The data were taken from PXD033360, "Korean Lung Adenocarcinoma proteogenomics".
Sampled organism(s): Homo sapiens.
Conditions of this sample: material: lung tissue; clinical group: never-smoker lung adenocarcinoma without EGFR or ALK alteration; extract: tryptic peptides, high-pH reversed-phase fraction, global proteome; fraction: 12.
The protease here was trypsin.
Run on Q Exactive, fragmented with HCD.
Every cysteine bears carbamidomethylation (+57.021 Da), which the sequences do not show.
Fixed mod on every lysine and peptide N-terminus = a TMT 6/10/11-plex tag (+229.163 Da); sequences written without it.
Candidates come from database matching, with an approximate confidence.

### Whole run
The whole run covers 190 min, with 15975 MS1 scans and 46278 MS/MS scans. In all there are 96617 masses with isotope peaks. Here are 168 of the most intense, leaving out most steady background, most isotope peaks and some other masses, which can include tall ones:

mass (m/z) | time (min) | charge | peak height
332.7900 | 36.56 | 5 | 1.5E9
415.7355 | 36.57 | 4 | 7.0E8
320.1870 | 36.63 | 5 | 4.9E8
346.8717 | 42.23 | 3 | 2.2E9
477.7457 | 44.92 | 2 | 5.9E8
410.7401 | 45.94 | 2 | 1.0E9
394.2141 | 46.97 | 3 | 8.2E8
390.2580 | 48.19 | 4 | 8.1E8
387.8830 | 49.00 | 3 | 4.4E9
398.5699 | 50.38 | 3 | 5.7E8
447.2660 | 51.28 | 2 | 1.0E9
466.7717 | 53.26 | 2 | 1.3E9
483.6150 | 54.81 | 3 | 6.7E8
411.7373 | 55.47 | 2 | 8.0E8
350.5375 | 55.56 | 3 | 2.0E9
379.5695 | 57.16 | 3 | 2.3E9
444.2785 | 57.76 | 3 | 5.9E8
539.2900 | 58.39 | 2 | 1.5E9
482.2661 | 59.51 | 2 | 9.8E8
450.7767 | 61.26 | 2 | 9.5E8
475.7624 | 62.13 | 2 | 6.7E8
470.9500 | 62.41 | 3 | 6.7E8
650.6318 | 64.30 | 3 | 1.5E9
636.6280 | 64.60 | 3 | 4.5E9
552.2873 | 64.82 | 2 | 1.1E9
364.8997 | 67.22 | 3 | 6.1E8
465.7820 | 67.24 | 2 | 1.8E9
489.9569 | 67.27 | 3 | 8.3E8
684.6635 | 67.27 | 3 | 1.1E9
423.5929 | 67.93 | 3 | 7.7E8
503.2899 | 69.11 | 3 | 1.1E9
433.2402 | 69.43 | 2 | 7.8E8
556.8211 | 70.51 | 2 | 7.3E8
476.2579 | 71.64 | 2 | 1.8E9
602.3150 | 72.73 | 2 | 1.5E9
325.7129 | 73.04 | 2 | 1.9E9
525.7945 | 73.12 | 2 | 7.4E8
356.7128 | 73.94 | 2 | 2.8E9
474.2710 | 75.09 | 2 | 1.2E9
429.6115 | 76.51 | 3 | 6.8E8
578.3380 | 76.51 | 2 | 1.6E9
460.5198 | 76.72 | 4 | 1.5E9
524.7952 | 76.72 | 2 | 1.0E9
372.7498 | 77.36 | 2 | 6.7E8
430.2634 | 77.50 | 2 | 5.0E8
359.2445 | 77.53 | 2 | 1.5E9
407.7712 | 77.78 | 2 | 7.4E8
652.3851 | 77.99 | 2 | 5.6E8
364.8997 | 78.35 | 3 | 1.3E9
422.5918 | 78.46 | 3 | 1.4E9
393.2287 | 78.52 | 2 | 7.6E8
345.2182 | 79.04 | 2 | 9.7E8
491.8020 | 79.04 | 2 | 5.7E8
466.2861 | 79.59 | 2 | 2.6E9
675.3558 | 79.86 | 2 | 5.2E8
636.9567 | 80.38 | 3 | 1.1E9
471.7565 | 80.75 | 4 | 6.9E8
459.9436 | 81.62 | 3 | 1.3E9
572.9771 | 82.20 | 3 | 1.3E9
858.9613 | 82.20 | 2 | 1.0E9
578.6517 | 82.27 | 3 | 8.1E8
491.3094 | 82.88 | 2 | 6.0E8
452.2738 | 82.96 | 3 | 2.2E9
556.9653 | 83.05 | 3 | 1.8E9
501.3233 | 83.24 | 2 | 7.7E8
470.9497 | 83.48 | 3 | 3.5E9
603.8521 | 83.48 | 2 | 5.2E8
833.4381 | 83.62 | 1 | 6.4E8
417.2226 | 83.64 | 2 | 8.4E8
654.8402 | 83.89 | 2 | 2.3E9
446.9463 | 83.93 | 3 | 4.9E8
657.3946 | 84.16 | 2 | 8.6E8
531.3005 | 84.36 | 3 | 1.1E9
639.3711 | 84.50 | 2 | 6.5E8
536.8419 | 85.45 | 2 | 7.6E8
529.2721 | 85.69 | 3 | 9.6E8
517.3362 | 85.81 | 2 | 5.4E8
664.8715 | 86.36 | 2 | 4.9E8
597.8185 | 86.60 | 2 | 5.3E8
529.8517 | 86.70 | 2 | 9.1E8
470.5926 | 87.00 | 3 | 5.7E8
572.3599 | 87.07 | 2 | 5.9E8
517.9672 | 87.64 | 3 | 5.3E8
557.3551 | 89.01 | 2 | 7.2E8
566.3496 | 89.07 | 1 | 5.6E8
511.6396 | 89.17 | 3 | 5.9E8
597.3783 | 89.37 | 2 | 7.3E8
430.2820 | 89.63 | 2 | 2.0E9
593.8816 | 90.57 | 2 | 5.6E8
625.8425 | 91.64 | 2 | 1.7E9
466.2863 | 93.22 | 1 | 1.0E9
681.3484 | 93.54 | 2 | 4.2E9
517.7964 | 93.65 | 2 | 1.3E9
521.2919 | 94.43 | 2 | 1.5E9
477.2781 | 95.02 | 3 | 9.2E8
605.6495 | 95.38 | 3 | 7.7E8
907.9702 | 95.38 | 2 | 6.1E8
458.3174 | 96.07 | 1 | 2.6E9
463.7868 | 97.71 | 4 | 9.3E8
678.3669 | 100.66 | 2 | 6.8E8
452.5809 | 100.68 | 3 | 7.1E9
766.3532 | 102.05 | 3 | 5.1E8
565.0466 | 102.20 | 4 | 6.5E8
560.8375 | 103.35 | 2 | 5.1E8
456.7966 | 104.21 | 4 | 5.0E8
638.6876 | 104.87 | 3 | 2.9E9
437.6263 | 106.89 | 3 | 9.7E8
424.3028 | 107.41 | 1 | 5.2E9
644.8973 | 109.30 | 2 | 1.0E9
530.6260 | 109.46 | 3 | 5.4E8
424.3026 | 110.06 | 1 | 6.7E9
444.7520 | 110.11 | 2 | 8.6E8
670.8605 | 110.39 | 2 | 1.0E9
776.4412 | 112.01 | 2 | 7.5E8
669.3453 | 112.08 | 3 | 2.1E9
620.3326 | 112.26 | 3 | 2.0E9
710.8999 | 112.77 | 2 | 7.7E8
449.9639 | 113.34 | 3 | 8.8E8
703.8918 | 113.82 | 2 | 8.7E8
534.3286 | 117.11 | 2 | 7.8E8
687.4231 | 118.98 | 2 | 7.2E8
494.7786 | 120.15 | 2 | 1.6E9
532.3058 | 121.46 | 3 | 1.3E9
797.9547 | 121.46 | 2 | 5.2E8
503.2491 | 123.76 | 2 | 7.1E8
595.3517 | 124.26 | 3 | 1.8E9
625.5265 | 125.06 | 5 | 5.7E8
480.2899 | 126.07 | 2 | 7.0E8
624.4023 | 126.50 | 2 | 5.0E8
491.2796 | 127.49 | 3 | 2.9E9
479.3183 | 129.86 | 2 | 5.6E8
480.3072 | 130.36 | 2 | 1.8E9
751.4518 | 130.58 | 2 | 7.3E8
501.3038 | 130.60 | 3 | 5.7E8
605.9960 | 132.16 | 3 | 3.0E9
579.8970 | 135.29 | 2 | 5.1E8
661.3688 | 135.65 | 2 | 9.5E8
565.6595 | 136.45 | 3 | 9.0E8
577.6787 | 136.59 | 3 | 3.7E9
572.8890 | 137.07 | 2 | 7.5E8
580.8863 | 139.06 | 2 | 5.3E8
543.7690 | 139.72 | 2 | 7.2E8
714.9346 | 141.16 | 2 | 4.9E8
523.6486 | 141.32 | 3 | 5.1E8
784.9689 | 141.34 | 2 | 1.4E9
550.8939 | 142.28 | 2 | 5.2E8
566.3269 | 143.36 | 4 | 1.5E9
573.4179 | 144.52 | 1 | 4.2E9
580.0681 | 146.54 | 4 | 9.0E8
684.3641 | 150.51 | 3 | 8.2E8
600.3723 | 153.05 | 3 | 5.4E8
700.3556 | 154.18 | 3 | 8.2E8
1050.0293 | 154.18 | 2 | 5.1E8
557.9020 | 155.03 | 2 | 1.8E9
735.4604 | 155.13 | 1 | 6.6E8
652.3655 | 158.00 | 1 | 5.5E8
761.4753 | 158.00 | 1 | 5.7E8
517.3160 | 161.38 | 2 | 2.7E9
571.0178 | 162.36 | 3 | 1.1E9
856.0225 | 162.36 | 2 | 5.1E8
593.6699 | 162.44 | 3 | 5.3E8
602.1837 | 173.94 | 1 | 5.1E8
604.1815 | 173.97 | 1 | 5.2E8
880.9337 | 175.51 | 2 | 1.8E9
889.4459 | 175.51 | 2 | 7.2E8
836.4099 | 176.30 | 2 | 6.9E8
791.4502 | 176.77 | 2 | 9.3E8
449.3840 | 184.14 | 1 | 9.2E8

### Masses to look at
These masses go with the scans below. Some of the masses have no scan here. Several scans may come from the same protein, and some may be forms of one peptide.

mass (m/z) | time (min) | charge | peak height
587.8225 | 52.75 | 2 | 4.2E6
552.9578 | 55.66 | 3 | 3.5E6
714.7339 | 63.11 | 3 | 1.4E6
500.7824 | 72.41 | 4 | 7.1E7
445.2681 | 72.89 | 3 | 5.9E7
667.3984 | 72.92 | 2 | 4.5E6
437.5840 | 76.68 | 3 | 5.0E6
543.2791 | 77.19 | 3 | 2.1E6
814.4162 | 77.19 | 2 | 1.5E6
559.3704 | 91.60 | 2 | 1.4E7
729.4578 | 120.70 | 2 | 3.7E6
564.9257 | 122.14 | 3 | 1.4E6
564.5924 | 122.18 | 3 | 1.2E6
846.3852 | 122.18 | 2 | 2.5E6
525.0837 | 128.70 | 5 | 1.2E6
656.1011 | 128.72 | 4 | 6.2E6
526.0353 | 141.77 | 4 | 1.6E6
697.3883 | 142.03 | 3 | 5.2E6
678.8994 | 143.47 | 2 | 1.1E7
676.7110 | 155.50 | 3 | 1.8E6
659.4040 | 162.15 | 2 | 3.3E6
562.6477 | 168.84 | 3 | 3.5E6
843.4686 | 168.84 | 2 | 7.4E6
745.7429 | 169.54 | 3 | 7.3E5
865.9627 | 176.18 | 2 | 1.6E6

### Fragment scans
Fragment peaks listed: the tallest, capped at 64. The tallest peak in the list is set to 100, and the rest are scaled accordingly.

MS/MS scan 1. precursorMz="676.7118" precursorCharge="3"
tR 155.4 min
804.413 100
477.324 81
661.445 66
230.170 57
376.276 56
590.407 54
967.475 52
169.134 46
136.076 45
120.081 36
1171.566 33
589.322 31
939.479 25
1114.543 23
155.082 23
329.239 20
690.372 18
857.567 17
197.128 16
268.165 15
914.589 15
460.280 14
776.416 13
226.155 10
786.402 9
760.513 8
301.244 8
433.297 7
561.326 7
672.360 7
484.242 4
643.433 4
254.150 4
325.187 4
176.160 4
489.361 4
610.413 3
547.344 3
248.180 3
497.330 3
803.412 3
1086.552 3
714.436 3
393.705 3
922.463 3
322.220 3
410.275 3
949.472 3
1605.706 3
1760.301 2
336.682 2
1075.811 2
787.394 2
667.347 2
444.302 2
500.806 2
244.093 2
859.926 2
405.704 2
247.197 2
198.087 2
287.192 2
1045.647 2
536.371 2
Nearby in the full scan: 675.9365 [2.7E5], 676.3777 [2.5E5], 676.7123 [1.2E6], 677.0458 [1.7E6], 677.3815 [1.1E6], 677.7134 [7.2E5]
What each peak is: {"y_1+ +K": 376.276, "y_2+ +T": 477.324, "y_3+ +L": 590.407, "y_4+ +A": 661.445, "y_5+ +V": 760.513, "y_6+ +P": 857.567, "y_7+ +G": 914.589, "b_1+ +V": 329.239, "b_2+ +M": 460.280, "b_3+ +E": 589.322, "b_4+ +T": 690.372, "b_5+ +N": 804.413, "b_6+ +Y": 967.475, "b_7+ +F": 1114.543, "b_8+ +G": 1171.566, "y_3-NH3++": 287.192, "y_4-H2O+": 643.433, "y_4-H2O++": 322.220, "y_12-NH3++": 776.416, "b_4-H2O+": 672.360, "b_5-H2O+": 786.402, "b_5-NH3+": 787.394, "b_6-H2O+": 949.472, "a_1+": 301.244, "a_3+": 561.326, "a_6+": 939.479, "a_7+": 1086.552, "int GP": 155.082, "int PV-CO": 169.134, "int PV": 197.128, "int GPV": 254.150, "int PVA": 268.165, "int GPVA": 325.187, "immonium F": 120.081, "immonium Y": 136.076, "whole tag": 230.170}
Best match: VMETNYFGPVALTK
P(correct): 99%

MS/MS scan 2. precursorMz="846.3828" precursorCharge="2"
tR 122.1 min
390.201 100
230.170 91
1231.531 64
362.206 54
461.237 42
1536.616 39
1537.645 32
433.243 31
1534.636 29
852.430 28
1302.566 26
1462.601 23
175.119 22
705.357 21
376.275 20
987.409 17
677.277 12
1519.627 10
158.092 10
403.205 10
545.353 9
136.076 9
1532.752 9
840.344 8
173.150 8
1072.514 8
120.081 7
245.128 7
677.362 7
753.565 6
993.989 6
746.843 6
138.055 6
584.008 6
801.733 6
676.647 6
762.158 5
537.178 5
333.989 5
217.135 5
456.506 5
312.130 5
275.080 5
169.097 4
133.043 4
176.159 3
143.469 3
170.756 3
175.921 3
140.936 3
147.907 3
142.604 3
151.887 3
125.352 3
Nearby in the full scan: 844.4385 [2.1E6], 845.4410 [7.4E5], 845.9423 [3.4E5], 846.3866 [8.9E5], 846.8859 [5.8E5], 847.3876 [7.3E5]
What each peak is: {"y_1+ +R": 175.119, "y_4+ +GGN": 403.205, "y_7+ +GGC": 677.277, "y_8+ +Y": 840.344, "y_9+ +F": 987.409, "y_11+ +PF": 1231.531, "y_12+ +A": 1302.566, "b_1+ +C": 390.201, "b_2+ +A": 461.237, "b_4+ +PF": 705.357, "b_5+ +F": 852.430, "b_7+ +YG": 1072.514, "y_1-NH3+": 158.092, "a_1+": 362.206, "a_2+": 433.243, "a_4+": 677.362, "int AP": 169.097, "int PF-CO": 217.135, "int PF": 245.128, "int GGC": 275.080, "immonium F": 120.081, "immonium C(cam)": 133.043, "immonium Y": 136.076, "whole tag": 230.170}
Best match: CAPFFYGGCGGNR
P(correct): 99%

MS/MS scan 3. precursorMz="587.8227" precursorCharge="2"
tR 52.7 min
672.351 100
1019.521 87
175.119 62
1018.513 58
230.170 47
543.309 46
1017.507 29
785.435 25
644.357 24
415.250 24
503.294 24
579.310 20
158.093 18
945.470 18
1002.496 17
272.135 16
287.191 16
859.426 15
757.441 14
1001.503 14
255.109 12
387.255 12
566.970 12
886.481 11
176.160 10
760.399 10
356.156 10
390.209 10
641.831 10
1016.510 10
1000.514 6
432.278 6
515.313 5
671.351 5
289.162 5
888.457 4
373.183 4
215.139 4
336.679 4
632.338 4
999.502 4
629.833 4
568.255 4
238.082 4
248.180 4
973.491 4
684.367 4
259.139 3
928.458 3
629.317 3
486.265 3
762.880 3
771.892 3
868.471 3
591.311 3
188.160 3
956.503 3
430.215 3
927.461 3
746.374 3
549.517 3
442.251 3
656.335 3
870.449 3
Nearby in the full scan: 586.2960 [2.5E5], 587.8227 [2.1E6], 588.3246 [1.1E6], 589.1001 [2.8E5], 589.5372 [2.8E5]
What each peak is: {"y_1+ +R": 175.119, "y_2+ +N": 289.162, "y_3+ +T": 390.209, "y_4+ +I": 503.294, "y_5+ +E": 632.338, "y_6+ +Q": 760.399, "y_7+ +Q": 888.457, "b_1+ +G": 287.191, "b_2+ +Q": 415.250, "b_3+ +Q": 543.309, "b_4+ +E": 672.351, "b_5+ +I": 785.435, "b_6+ +T": 886.481, "y_1-NH3+": 158.093, "y_2-NH3+": 272.135, "y_3-NH3+": 373.183, "y_4-NH3+": 486.265, "y_7-H2O+": 870.449, "b_6-H2O+": 868.471, "a_2+": 387.255, "a_3+": 515.313, "a_4+": 644.357, "a_5+": 757.441, "precursor-NH3++": 579.310, "int IT": 215.139, "whole tag": 230.170}
Best match: GQQEITNR
P(correct): 99%

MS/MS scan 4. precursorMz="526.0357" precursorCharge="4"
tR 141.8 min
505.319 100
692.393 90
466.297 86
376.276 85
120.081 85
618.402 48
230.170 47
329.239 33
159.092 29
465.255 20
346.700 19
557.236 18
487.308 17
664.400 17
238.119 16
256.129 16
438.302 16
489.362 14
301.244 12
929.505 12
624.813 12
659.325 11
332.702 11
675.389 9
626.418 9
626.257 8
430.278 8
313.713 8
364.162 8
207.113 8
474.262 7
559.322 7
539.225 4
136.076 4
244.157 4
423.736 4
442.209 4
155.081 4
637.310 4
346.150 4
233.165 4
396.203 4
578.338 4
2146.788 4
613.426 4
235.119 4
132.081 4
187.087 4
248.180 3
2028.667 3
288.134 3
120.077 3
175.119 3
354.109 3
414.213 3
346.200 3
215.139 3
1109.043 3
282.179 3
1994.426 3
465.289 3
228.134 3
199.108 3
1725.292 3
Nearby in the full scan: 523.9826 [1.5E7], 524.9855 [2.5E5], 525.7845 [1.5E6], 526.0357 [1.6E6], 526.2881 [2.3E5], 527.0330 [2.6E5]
What each peak is: {"y_1+ +K": 376.276, "y_2+ +E": 505.319, "y_3+ +L": 618.402, "b_1+ +V": 329.239, "b_2+ +H": 466.297, "b_3++ +P": 282.179, "b_4+ +E": 692.393, "b_4++": 346.700, "b_6++ +PG": 423.736, "b_7++ +T": 474.262, "b_9++ +WD": 624.813, "y_2-H2O+": 487.308, "y_2-H2O++": 244.157, "b_7-H2O+": 929.505, "b_7-H2O++": 465.255, "b_10-H2O++": 659.325, "a_1+": 301.244, "a_2+": 438.302, "a_4+": 664.400, "int PG": 155.081, "int HP": 235.119, "int PGT-H2O": 238.119, "int PGT": 256.129, "int TW": 288.134, "int HPE-H2O": 346.150, "int HPE": 364.162, "int PGTW": 442.209, "int PGTWD": 557.236, "immonium F": 120.081, "immonium W": 159.092, "whole tag": 230.170}
Best match: VHPEPGTWDSFLEK isolated at M+1
P(correct): 99%

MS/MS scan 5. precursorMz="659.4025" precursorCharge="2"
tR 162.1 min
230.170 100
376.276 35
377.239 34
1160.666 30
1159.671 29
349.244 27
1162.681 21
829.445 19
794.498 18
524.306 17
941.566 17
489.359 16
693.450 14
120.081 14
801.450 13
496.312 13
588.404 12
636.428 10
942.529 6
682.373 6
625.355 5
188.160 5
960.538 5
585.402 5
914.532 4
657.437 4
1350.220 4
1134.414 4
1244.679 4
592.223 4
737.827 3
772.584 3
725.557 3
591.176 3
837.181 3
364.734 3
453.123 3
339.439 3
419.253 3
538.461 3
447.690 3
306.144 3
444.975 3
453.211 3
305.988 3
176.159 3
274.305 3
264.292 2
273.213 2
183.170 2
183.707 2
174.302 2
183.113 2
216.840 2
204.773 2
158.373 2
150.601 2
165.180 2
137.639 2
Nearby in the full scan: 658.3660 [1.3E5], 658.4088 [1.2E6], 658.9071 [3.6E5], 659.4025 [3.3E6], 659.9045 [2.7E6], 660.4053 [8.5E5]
What each peak is: {"y_1+ +K": 376.276, "y_2+ +L": 489.359, "y_3+ +F": 636.428, "y_4+ +G": 693.450, "y_5+ +T": 794.498, "y_6+ +F": 941.566, "b_1+ +F": 377.239, "b_2+ +F": 524.306, "b_3+ +T": 625.355, "b_4+ +G": 682.373, "b_5+ +F": 829.445, "b_6+ +L": 942.529, "a_1+": 349.244, "a_2+": 496.312, "a_5+": 801.450, "a_6+": 914.532, "int FTG": 306.144, "int FTGF": 453.211, "immonium F": 120.081, "whole tag": 230.170}
Best match: FFTGFLK
P(correct): 99%

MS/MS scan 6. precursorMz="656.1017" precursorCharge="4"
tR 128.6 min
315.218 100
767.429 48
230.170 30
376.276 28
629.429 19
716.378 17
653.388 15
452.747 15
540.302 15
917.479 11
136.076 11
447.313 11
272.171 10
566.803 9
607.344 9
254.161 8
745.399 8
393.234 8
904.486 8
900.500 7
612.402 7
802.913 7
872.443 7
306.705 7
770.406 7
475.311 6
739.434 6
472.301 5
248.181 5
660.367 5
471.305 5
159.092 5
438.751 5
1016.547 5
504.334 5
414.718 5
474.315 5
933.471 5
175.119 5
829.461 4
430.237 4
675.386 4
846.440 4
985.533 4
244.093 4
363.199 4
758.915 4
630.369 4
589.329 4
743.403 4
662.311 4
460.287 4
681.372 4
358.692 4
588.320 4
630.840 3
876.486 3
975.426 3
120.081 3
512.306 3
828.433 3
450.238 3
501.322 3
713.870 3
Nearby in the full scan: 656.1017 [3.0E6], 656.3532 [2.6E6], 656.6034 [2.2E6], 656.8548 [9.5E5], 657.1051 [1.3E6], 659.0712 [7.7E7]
What each peak is: {"y_1+ +K": 376.276, "y_3+ +PR": 629.429, "y_3++": 315.218, "y_9++": 681.372, "y_10++ +Q": 745.399, "y_11++ +D": 802.913, "b_1+ +Y": 393.234, "b_2+ +F": 540.302, "b_3+ +L": 653.388, "b_4+ +N": 767.429, "b_5+ +H": 904.486, "b_5++": 452.747, "b_7++ +ID": 566.803, "y_3-NH3+": 612.402, "y_3-NH3++": 306.705, "a_2+": 512.306, "a_4+": 739.434, "int DQ": 244.093, "int PR": 254.161, "immonium F": 120.081, "immonium Y": 136.076, "immonium W": 159.092, "whole tag": 230.170}
Best match: YFLNHIDQTTTWQDPRK
P(correct): 99%

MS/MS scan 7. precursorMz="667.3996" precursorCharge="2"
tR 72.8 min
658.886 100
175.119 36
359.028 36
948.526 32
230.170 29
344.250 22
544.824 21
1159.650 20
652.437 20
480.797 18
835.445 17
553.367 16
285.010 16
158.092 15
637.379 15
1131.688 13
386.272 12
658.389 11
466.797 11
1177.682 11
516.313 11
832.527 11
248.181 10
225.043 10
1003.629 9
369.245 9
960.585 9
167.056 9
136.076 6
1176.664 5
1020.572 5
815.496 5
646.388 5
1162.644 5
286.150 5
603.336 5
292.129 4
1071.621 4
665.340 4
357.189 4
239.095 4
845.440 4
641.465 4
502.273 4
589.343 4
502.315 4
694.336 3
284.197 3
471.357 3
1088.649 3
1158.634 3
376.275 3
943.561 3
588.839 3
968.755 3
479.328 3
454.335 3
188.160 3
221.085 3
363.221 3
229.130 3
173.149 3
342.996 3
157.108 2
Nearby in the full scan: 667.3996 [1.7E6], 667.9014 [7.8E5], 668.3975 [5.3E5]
What each peak is: {"y_1+ +R": 175.119, "y_5+": 502.273, "y_6+ +Y": 665.340, "y_8+ +AV": 835.445, "y_9+ +L": 948.526, "b_1+ +R": 386.272, "b_5+": 832.527, "b_6+ +Q": 960.585, "b_6++": 480.797, "b_7++ +A": 516.313, "b_8+ +G": 1088.649, "b_8++": 544.824, "y_1-H2O+": 157.108, "y_1-NH3+": 158.092, "y_2-NH3+": 229.130, "y_3-NH3+": 286.150, "y_4-NH3+": 357.189, "b_3-NH3+": 553.367, "b_4-NH3+": 652.437, "b_5-NH3+": 815.496, "b_6-NH3+": 943.561, "b_8-NH3+": 1071.621, "a_2+": 471.357, "precursor-H2O++": 658.389, "precursor-NH3++": 658.886, "int LAV": 284.197, "int YQ": 292.129, "immonium Y": 136.076, "whole tag": 230.170}
Best match: RLAVYQAGAR
P(correct): 99%

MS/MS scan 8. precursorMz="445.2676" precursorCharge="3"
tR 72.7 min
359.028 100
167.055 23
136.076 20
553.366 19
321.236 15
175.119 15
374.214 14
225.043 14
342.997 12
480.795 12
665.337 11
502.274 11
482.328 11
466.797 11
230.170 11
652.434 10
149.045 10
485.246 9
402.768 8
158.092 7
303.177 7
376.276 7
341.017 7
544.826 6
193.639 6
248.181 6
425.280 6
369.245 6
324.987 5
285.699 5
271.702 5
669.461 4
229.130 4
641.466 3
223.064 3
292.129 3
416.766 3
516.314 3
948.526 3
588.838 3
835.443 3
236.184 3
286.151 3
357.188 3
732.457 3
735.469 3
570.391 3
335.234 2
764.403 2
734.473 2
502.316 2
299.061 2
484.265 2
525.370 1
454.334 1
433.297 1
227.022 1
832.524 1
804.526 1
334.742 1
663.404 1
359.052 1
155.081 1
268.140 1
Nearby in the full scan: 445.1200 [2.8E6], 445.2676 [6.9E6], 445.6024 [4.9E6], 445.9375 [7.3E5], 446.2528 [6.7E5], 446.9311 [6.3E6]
The same neutral mass as scan 7, at another charge and at about the same time. The peaks in common include that scan's b_6++, b_7++, b_8++, y_1+, y_5+, y_6+, y_8+ and y_9+.
What each peak is: {"y_1+ +R": 175.119, "y_3+ +GA": 303.177, "y_4+ +A": 374.214, "y_5+ +Q": 502.274, "y_6+ +Y": 665.337, "y_7+ +V": 764.403, "y_8+ +A": 835.443, "y_9+ +L": 948.526, "b_1++ +R": 193.639, "b_3+ +LA": 570.391, "b_3++": 285.699, "b_4+ +V": 669.461, "b_4++": 335.234, "b_5+ +Y": 832.524, "b_5++": 416.766, "b_6++ +Q": 480.795, "b_7++ +A": 516.314, "b_8++ +G": 544.826, "y_1-NH3+": 158.092, "y_2-NH3+": 229.130, "y_3-NH3+": 286.151, "y_4-NH3+": 357.188, "y_5-NH3+": 485.246, "b_2-NH3+": 482.328, "b_3-NH3+": 553.366, "b_4-NH3+": 652.434, "a_4+": 641.466, "a_5+": 804.526, "int YQ": 292.129, "immonium Y": 136.076, "whole tag": 230.170}
Best match: RLAVYQAGAR
P(correct): 99%

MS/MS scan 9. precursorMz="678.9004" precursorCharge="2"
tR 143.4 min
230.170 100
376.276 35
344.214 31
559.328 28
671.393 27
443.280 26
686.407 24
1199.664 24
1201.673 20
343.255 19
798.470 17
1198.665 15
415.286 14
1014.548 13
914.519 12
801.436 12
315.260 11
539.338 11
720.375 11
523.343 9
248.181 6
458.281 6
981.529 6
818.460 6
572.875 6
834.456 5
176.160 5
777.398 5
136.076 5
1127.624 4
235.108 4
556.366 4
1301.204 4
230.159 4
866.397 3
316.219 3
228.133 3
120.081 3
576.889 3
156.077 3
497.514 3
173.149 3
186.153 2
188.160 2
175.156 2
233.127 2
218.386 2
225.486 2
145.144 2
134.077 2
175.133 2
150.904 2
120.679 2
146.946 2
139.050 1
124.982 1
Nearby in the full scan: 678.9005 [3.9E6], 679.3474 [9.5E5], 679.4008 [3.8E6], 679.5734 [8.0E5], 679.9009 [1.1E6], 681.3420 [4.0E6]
What each peak is: {"y_1+ +K": 376.276, "y_2+ +Y": 539.338, "y_3+ +F": 686.407, "y_4+ +D": 801.436, "y_5+ +L": 914.519, "b_1+ +N": 344.214, "b_2+ +V": 443.280, "b_3+ +L": 556.366, "b_4+ +D": 671.393, "b_5+ +F": 818.460, "b_6+ +Y": 981.529, "a_1+": 316.219, "a_2+": 415.286, "immonium F": 120.081, "immonium Y": 136.076, "whole tag": 230.170}
Best match: NVLDFYK
P(correct): 99%

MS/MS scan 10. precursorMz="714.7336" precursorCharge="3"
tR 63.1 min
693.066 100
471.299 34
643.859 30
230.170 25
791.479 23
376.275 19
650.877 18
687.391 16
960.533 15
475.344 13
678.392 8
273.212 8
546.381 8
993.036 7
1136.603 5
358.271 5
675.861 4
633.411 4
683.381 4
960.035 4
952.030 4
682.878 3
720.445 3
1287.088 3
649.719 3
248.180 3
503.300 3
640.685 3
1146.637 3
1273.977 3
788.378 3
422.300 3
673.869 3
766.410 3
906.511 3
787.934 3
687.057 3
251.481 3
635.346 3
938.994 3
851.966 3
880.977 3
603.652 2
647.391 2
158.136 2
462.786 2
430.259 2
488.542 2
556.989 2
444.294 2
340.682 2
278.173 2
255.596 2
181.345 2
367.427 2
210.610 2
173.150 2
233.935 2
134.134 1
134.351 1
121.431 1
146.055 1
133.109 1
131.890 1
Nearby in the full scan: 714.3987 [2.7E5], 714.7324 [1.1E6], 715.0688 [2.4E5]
What each peak is: {"y_1+ +K": 376.275, "y_2+ +V": 475.344, "y_3+ +A": 546.381, "y_4+ +S": 633.411, "y_5+ +S": 720.445, "y_6+ +A": 791.479, "y_7+ +D": 906.511, "y_9+ +ET": 1136.603, "b_4++": 503.300, "b_7++ +ETD": 675.861, "precursor-CH4SO+++": 693.066, "whole tag": 230.170}
Best match: RKM[Oxidation]DETDASSAVK isolated at M+1
P(correct): 99%

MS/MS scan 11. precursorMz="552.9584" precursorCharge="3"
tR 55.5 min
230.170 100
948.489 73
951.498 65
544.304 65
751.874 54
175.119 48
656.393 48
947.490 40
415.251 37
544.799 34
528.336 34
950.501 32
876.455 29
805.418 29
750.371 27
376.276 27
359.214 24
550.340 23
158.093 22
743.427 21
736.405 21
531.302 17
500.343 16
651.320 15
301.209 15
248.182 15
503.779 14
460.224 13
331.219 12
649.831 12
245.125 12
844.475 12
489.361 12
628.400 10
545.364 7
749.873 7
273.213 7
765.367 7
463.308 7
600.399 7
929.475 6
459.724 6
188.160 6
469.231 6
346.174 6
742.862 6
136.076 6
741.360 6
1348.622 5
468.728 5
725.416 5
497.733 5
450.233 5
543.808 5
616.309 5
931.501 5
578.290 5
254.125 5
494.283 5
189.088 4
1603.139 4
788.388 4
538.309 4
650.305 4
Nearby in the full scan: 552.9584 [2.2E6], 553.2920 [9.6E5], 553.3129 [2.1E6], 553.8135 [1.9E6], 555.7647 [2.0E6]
What each peak is: {"y_1+ +K": 376.276, "y_2+ +S": 463.308, "y_3+ +S": 550.340, "y_5+ +GE": 736.405, "y_8++ +GGR": 503.779, "y_10++ +YE": 649.831, "b_1+ +E": 359.214, "b_3+ +YE": 651.320, "b_5+ +GG": 765.367, "a_1+": 331.219, "a_2+": 494.283, "immonium Y": 136.076, "whole tag": 230.170}
Best match: EYEGGRGESSK
P(correct): 90%
Likely co-fragmented peptide: ANLQSTSR, 2+, precursor 553.31. Ions: y_1+ 175.119, b_2+ 415.251, y_4+ 450.233, b_3+ 528.336, y_5+ 578.290, b_4+ 656.393, b_5+ 743.427, y_7+ 805.418, b_6+ 844.475, b_7+ 931.501

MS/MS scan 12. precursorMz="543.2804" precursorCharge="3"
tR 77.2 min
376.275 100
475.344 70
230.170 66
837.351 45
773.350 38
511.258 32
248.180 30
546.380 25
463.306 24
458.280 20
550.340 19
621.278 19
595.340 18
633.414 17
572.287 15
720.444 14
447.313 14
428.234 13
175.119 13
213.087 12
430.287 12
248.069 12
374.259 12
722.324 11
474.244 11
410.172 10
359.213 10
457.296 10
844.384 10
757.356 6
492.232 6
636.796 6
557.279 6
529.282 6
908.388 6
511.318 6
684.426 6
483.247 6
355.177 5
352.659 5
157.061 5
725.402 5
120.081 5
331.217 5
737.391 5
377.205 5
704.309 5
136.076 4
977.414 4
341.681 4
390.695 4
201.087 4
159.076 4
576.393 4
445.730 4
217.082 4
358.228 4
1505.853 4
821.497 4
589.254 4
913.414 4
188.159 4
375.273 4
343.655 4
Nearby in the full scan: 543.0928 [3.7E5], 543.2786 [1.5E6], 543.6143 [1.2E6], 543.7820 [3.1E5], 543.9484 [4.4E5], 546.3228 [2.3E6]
What each peak is: {"y_1+ +K": 376.275, "y_2+ +V": 475.344, "y_3+ +A": 546.380, "y_4+ +S": 633.414, "y_5+ +S": 720.444, "b_1+ +M[Oxidation]": 377.205, "b_2+ +D": 492.232, "b_3+ +E": 621.278, "b_4+ +T": 722.324, "b_5+ +D": 837.351, "b_6+ +A": 908.388, "b_2-CH4SO+": 428.234, "b_3-CH4SO+": 557.279, "b_4-H2O+": 704.309, "b_5-CH4SO+": 773.350, "b_6-CH4SO+": 844.384, "b_7-H2O+": 977.414, "whole tag": 230.170}
Best match: M[Oxidation]DETDASSAVK
P(correct): 99%

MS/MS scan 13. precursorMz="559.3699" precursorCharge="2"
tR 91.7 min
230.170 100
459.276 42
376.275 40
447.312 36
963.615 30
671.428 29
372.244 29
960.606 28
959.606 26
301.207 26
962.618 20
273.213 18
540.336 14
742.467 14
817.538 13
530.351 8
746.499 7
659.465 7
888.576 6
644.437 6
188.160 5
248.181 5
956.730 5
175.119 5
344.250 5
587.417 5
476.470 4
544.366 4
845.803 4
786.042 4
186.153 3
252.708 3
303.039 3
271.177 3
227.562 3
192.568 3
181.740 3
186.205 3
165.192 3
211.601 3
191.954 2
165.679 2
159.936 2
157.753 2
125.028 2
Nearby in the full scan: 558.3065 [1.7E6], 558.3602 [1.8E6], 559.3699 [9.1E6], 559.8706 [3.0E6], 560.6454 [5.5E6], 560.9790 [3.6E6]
What each peak is: {"y_1+ +K": 376.275, "y_2+ +A": 447.312, "y_4+ +VI": 659.465, "y_5+ +S": 746.499, "y_6+ +A": 817.538, "b_1+ +A": 301.207, "b_2+ +A": 372.244, "b_3+ +S": 459.276, "b_5+ +VI": 671.428, "b_6+ +A": 742.467, "b_4-H2O+": 540.336, "a_1+": 273.213, "a_2+": 344.250, "whole tag": 230.170}
Best match: AASVIAK
P(correct): 98%

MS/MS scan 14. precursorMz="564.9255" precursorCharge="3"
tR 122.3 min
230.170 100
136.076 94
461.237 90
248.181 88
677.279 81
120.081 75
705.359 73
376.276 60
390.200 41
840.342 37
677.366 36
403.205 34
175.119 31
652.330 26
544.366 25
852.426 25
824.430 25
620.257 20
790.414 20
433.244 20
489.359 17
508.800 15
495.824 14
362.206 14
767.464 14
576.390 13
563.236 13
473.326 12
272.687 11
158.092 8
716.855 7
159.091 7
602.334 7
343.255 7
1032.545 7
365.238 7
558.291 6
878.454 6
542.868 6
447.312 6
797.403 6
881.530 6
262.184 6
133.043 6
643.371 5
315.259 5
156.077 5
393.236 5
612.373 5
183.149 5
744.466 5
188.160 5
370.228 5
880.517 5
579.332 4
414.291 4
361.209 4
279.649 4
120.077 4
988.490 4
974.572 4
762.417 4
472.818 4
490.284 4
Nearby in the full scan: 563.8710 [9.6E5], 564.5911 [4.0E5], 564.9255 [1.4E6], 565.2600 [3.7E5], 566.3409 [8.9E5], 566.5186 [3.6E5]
What each peak is: {"y_1+ +R": 175.119, "y_4+ +GGN": 403.205, "y_5+ +C": 563.236, "y_6+ +G": 620.257, "y_7+ +G": 677.279, "y_8+ +Y": 840.342, "b_1+ +C": 390.200, "b_2+ +A": 461.237, "b_3+ +P": 558.291, "b_4+ +F": 705.359, "b_5+ +F": 852.426, "y_1-NH3+": 158.092, "a_1+": 362.206, "a_2+": 433.244, "a_4+": 677.366, "a_5+": 824.430, "immonium F": 120.081, "immonium C(cam)": 133.043, "immonium Y": 136.076, "whole tag": 230.170}
Best match: CAPFFYGGCGGNR isolated at M+1
P(correct): 99%

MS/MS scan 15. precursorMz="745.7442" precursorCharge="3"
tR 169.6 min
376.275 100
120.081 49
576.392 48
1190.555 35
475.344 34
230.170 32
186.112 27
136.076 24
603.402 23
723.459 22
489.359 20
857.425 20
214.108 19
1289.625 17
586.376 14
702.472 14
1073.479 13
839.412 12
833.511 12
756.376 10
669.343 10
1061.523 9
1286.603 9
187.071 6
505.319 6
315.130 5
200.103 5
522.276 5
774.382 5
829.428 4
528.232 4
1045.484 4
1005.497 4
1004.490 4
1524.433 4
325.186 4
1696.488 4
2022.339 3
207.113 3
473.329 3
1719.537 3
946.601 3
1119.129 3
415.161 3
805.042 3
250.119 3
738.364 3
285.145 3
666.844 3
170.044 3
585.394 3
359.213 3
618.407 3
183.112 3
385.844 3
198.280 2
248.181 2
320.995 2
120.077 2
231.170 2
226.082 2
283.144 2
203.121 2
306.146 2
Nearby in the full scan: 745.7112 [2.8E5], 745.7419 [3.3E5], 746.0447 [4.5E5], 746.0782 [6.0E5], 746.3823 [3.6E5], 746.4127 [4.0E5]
What each peak is: {"y_1+ +K": 376.275, "y_2+ +V": 475.344, "y_3+ +Q": 603.402, "y_4+ +V": 702.472, "y_5+ +M": 833.511, "y_6+ +L": 946.601, "b_1+ +E": 359.213, "b_2+ +Y": 522.276, "b_3+ +F": 669.343, "b_4+ +S": 756.376, "b_5+ +T": 857.425, "b_6+ +F": 1004.490, "b_7+ +G": 1061.523, "b_8+ +E": 1190.555, "b_9+ +V": 1289.625, "y_3-H2O+": 585.394, "y_3-NH3+": 586.376, "b_4-H2O+": 738.364, "b_5-H2O+": 839.412, "a_5+": 829.428, "int GE": 187.071, "int TFG": 306.146, "immonium F": 120.081, "immonium Y": 136.076, "whole tag": 230.170, "b_6+ isotope": 1005.497}
Best match: EYFSTFGEVLMVQVK
P(correct): 99%

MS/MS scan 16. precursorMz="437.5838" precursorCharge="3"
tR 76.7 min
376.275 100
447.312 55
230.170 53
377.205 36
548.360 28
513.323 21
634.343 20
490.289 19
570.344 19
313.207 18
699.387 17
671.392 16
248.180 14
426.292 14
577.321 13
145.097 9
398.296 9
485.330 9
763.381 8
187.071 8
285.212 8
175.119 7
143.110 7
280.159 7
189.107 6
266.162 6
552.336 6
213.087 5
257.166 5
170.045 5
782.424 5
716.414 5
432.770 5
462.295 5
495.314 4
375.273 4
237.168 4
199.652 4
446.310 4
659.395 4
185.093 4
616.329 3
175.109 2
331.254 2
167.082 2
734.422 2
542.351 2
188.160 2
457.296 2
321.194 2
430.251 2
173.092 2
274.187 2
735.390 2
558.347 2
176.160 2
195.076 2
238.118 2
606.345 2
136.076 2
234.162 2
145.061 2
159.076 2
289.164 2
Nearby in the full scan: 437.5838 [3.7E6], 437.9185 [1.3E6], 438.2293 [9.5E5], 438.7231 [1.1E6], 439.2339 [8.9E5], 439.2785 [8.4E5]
What each peak is: {"y_1+ +K": 376.275, "y_2+ +A": 447.312, "y_5+ +ASE": 734.422, "b_1+ +M[Oxidation]": 377.205, "b_3+ +TV": 577.321, "b_5+ +AS": 735.390, "y_3-H2O+": 558.347, "y_5-H2O+": 716.414, "b_3-CH4SO+": 513.323, "b_5-CH4SO+": 671.392, "whole tag": 230.170}
Best match: M[Oxidation]TVASEAK
P(correct): 98%

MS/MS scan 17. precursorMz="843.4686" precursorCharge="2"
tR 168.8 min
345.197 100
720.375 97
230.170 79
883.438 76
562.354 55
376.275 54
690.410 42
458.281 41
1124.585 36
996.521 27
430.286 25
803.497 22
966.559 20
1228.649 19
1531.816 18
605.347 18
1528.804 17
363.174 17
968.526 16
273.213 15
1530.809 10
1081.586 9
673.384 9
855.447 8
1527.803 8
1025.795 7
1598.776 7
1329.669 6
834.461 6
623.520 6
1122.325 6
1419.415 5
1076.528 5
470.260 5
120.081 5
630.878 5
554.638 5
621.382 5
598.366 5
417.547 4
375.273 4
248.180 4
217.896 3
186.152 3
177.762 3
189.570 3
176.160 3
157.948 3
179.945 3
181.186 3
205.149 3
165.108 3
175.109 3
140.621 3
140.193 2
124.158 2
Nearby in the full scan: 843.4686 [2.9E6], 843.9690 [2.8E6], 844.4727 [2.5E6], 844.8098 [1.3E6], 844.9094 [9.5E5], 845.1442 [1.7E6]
What each peak is: {"y_1+ +K": 376.275, "y_2+ +W": 562.354, "y_3+ +Q": 690.410, "y_4+ +I": 803.497, "y_5+ +Y": 966.559, "y_6+ +D": 1081.586, "y_7+ +F": 1228.649, "b_1+ +D": 345.197, "b_2+ +I": 458.281, "b_3+ +F": 605.347, "b_4+ +D": 720.375, "b_5+ +Y": 883.438, "b_6+ +I": 996.521, "b_7+ +Q": 1124.585, "y_3-NH3+": 673.384, "a_2+": 430.286, "a_5+": 855.447, "a_6+": 968.526, "precursor-H2O++": 834.461, "immonium F": 120.081, "whole tag": 230.170}
Best match: DIFDYIQWK
P(correct): 99%

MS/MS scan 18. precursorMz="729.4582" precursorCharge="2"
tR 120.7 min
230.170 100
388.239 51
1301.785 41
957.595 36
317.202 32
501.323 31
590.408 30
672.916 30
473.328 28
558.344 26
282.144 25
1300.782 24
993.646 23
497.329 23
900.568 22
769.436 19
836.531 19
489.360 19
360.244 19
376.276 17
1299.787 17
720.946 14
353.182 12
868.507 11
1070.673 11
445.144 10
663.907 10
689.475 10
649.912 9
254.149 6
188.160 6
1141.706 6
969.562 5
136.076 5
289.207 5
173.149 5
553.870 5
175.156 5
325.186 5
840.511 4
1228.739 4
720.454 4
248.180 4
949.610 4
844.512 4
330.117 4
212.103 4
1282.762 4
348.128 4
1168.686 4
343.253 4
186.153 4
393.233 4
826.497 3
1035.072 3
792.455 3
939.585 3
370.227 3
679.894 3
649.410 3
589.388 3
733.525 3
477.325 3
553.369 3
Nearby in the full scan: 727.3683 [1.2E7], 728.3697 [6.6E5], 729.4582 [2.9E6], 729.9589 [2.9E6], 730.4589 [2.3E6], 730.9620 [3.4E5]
What each peak is: {"y_2+ +KI": 489.360, "y_3+ +T": 590.408, "y_4+ +V": 689.475, "y_6+ +PN": 900.568, "y_7+ +G": 957.595, "y_8+ +L": 1070.673, "y_9+ +A": 1141.706, "b_1+ +S": 317.202, "b_2+ +A": 388.239, "b_3+ +L": 501.323, "b_4+ +G": 558.344, "b_6+ +PN": 769.436, "b_7+ +V": 868.507, "b_8+ +T": 969.562, "b_9++ +K": 663.907, "y_7-H2O+": 939.585, "b_2-H2O+": 370.227, "a_1+": 289.207, "a_2+": 360.244, "a_3+": 473.328, "a_7+": 840.511, "precursor-H2O++": 720.454, "precursor-NH3++": 720.946, "int PN": 212.103, "whole tag": 230.170}
Best match: SALGPNVTKI
P(correct): 99%

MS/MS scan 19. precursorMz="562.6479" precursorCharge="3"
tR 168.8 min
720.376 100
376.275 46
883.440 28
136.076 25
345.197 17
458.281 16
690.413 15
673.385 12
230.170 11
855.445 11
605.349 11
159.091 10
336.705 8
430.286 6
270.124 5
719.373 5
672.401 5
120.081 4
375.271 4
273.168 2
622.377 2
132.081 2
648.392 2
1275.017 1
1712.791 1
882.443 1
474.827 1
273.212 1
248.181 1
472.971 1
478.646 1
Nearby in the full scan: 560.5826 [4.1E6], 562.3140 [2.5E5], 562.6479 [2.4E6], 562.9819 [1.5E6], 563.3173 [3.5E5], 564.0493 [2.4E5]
The same neutral mass as scan 17, at another charge and at about the same time. The peaks in common include scan 17's b_1+, b_2+, b_3+, b_4+, b_5+, y_1+ and y_3+.
What each peak is: {"y_1+ +K": 376.275, "y_3+ +QW": 690.413, "b_1+ +D": 345.197, "b_2+ +I": 458.281, "b_3+ +F": 605.349, "b_4+ +D": 720.376, "b_5+ +Y": 883.440, "y_2-NH3++": 273.168, "y_3-H2O+": 672.401, "y_3-NH3+": 673.385, "a_2+": 430.286, "a_5+": 855.445, "immonium F": 120.081, "immonium Y": 136.076, "immonium W": 159.091, "whole tag": 230.170}
Best match: DIFDYIQWK
P(correct): 99%

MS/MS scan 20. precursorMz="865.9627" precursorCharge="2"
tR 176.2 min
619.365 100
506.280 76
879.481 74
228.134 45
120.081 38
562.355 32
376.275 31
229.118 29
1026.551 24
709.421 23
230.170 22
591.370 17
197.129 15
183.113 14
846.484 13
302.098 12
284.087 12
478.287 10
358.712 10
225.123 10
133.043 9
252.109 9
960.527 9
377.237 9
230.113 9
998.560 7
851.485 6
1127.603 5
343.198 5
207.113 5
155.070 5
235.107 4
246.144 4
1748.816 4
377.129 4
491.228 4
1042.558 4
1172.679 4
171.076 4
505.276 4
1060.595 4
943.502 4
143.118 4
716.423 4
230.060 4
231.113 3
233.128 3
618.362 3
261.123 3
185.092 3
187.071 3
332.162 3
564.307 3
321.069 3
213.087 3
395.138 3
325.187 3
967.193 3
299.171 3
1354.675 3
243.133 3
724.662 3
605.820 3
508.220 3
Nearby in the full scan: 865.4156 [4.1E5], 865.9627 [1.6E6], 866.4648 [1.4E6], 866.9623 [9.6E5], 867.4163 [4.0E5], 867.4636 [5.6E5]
What each peak is: {"y_2+ +QV": 246.144, "y_12+": 1354.675, "b_1+ +F": 377.237, "b_2+ +E": 506.280, "b_3+ +I": 619.365, "b_4+ +P": 716.423, "b_5+ +Y": 879.481, "b_6+ +F": 1026.551, "b_7+ +T": 1127.603, "y_2-H2O+": 228.134, "y_2-NH3+": 229.118, "a_2+": 478.287, "a_3+": 591.370, "a_5+": 851.485, "a_6+": 998.560, "int EI-H2O": 225.123, "int PY-CO": 233.128, "int EI": 243.133, "int PY": 261.123, "int GIQ": 299.171, "immonium F": 120.081, "whole tag": 230.170}
Best match: FEIPYFTTSGIQV
P(correct): 99%

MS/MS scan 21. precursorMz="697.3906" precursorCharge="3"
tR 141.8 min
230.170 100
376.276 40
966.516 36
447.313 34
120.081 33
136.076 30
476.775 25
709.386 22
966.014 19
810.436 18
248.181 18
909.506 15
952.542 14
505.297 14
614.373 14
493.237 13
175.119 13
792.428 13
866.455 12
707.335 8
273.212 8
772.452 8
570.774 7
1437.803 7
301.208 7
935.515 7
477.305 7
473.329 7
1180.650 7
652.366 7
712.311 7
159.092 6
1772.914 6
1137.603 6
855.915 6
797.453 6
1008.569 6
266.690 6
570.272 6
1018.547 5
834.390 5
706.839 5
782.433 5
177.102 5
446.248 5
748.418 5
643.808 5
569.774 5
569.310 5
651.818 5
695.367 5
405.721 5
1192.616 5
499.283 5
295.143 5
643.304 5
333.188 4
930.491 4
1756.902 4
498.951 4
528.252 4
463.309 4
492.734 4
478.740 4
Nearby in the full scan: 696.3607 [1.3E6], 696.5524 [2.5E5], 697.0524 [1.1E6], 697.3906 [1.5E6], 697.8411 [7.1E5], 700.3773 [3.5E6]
What each peak is: {"y_1+ +K": 376.276, "y_2++ +R": 266.690, "y_6+": 952.542, "y_6++": 476.775, "y_8+ +VE": 1180.650, "y_11+ +GTV": 1437.803, "b_1+ +A": 301.208, "b_3+ +GF": 505.297, "b_4+ +F": 652.366, "b_5+ +G": 709.386, "b_6+ +T": 810.436, "b_7+ +V": 909.506, "b_8+ +V": 1008.569, "b_9+ +E": 1137.603, "y_5-NH3+": 772.452, "y_6-NH3+": 935.515, "b_6-H2O+": 792.428, "a_1+": 273.212, "a_3+": 477.305, "int FF": 295.143, "immonium F": 120.081, "immonium Y": 136.076, "whole tag": 230.170}
Best match: AGFFGTVVEYGAERK isolated at M+1
P(correct): 99%

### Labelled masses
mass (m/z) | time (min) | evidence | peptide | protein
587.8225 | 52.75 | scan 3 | GQQEITNR | MX2
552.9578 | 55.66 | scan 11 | EYEGGRGESSK | SSRP1
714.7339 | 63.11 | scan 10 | RKM[Oxidation]DETDASSAVK isolated at M+1 | TARDBP
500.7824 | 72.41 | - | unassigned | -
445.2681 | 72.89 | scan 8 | RLAVYQAGAR | APOE
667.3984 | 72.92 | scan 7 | RLAVYQAGAR | APOE
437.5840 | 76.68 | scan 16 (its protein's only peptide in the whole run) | M[Oxidation]TVASEAK | FAN1 (rests on one peptide)
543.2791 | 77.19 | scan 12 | M[Oxidation]DETDASSAVK | TARDBP
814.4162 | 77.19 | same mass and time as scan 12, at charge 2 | M[Oxidation]DETDASSAVK | TARDBP
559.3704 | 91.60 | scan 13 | AASVIAK | POLB
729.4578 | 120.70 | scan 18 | SALGPNVTKI | ZC3H15
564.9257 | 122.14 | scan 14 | CAPFFYGGCGGNR isolated at M+1 | APP
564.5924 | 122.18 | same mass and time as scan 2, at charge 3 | CAPFFYGGCGGNR | APP
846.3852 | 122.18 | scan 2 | CAPFFYGGCGGNR | APP
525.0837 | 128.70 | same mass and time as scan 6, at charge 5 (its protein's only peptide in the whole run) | YFLNHIDQTTTWQDPRK | YAP1 (rests on one peptide)
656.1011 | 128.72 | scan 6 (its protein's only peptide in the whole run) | YFLNHIDQTTTWQDPRK | YAP1 (rests on one peptide)
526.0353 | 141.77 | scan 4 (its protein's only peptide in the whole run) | VHPEPGTWDSFLEK isolated at M+1 | SULT1A1 (rests on one peptide)
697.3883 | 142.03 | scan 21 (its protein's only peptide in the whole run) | AGFFGTVVEYGAERK isolated at M+1 | DNAJC11 (rests on one peptide)
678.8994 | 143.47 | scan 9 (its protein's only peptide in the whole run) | NVLDFYK | SMG5 (rests on one peptide)
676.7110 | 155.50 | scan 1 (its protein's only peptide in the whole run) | VMETNYFGPVALTK | DHRS7B (rests on one peptide)
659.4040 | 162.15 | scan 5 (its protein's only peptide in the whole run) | FFTGFLK | B3GALT5 (rests on one peptide)
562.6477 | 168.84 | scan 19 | DIFDYIQWK | POLB
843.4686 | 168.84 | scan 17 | DIFDYIQWK | POLB
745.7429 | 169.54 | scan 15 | EYFSTFGEVLMVQVK | TARDBP
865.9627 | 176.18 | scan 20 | FEIPYFTTSGIQV | AP1M1

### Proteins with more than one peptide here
- Scans 10, 12 and 15: 3 peptides of TAR DNA-binding protein 43 (TARDBP, Q13148). These scans cover residues 83-95 and 122-136 of its 414 residues.
- Scans 13, 17 and 19: 2 peptides of DNA polymerase beta (POLB, P06746). These scans cover residues 42-48 and 318-326 of its 335 residues.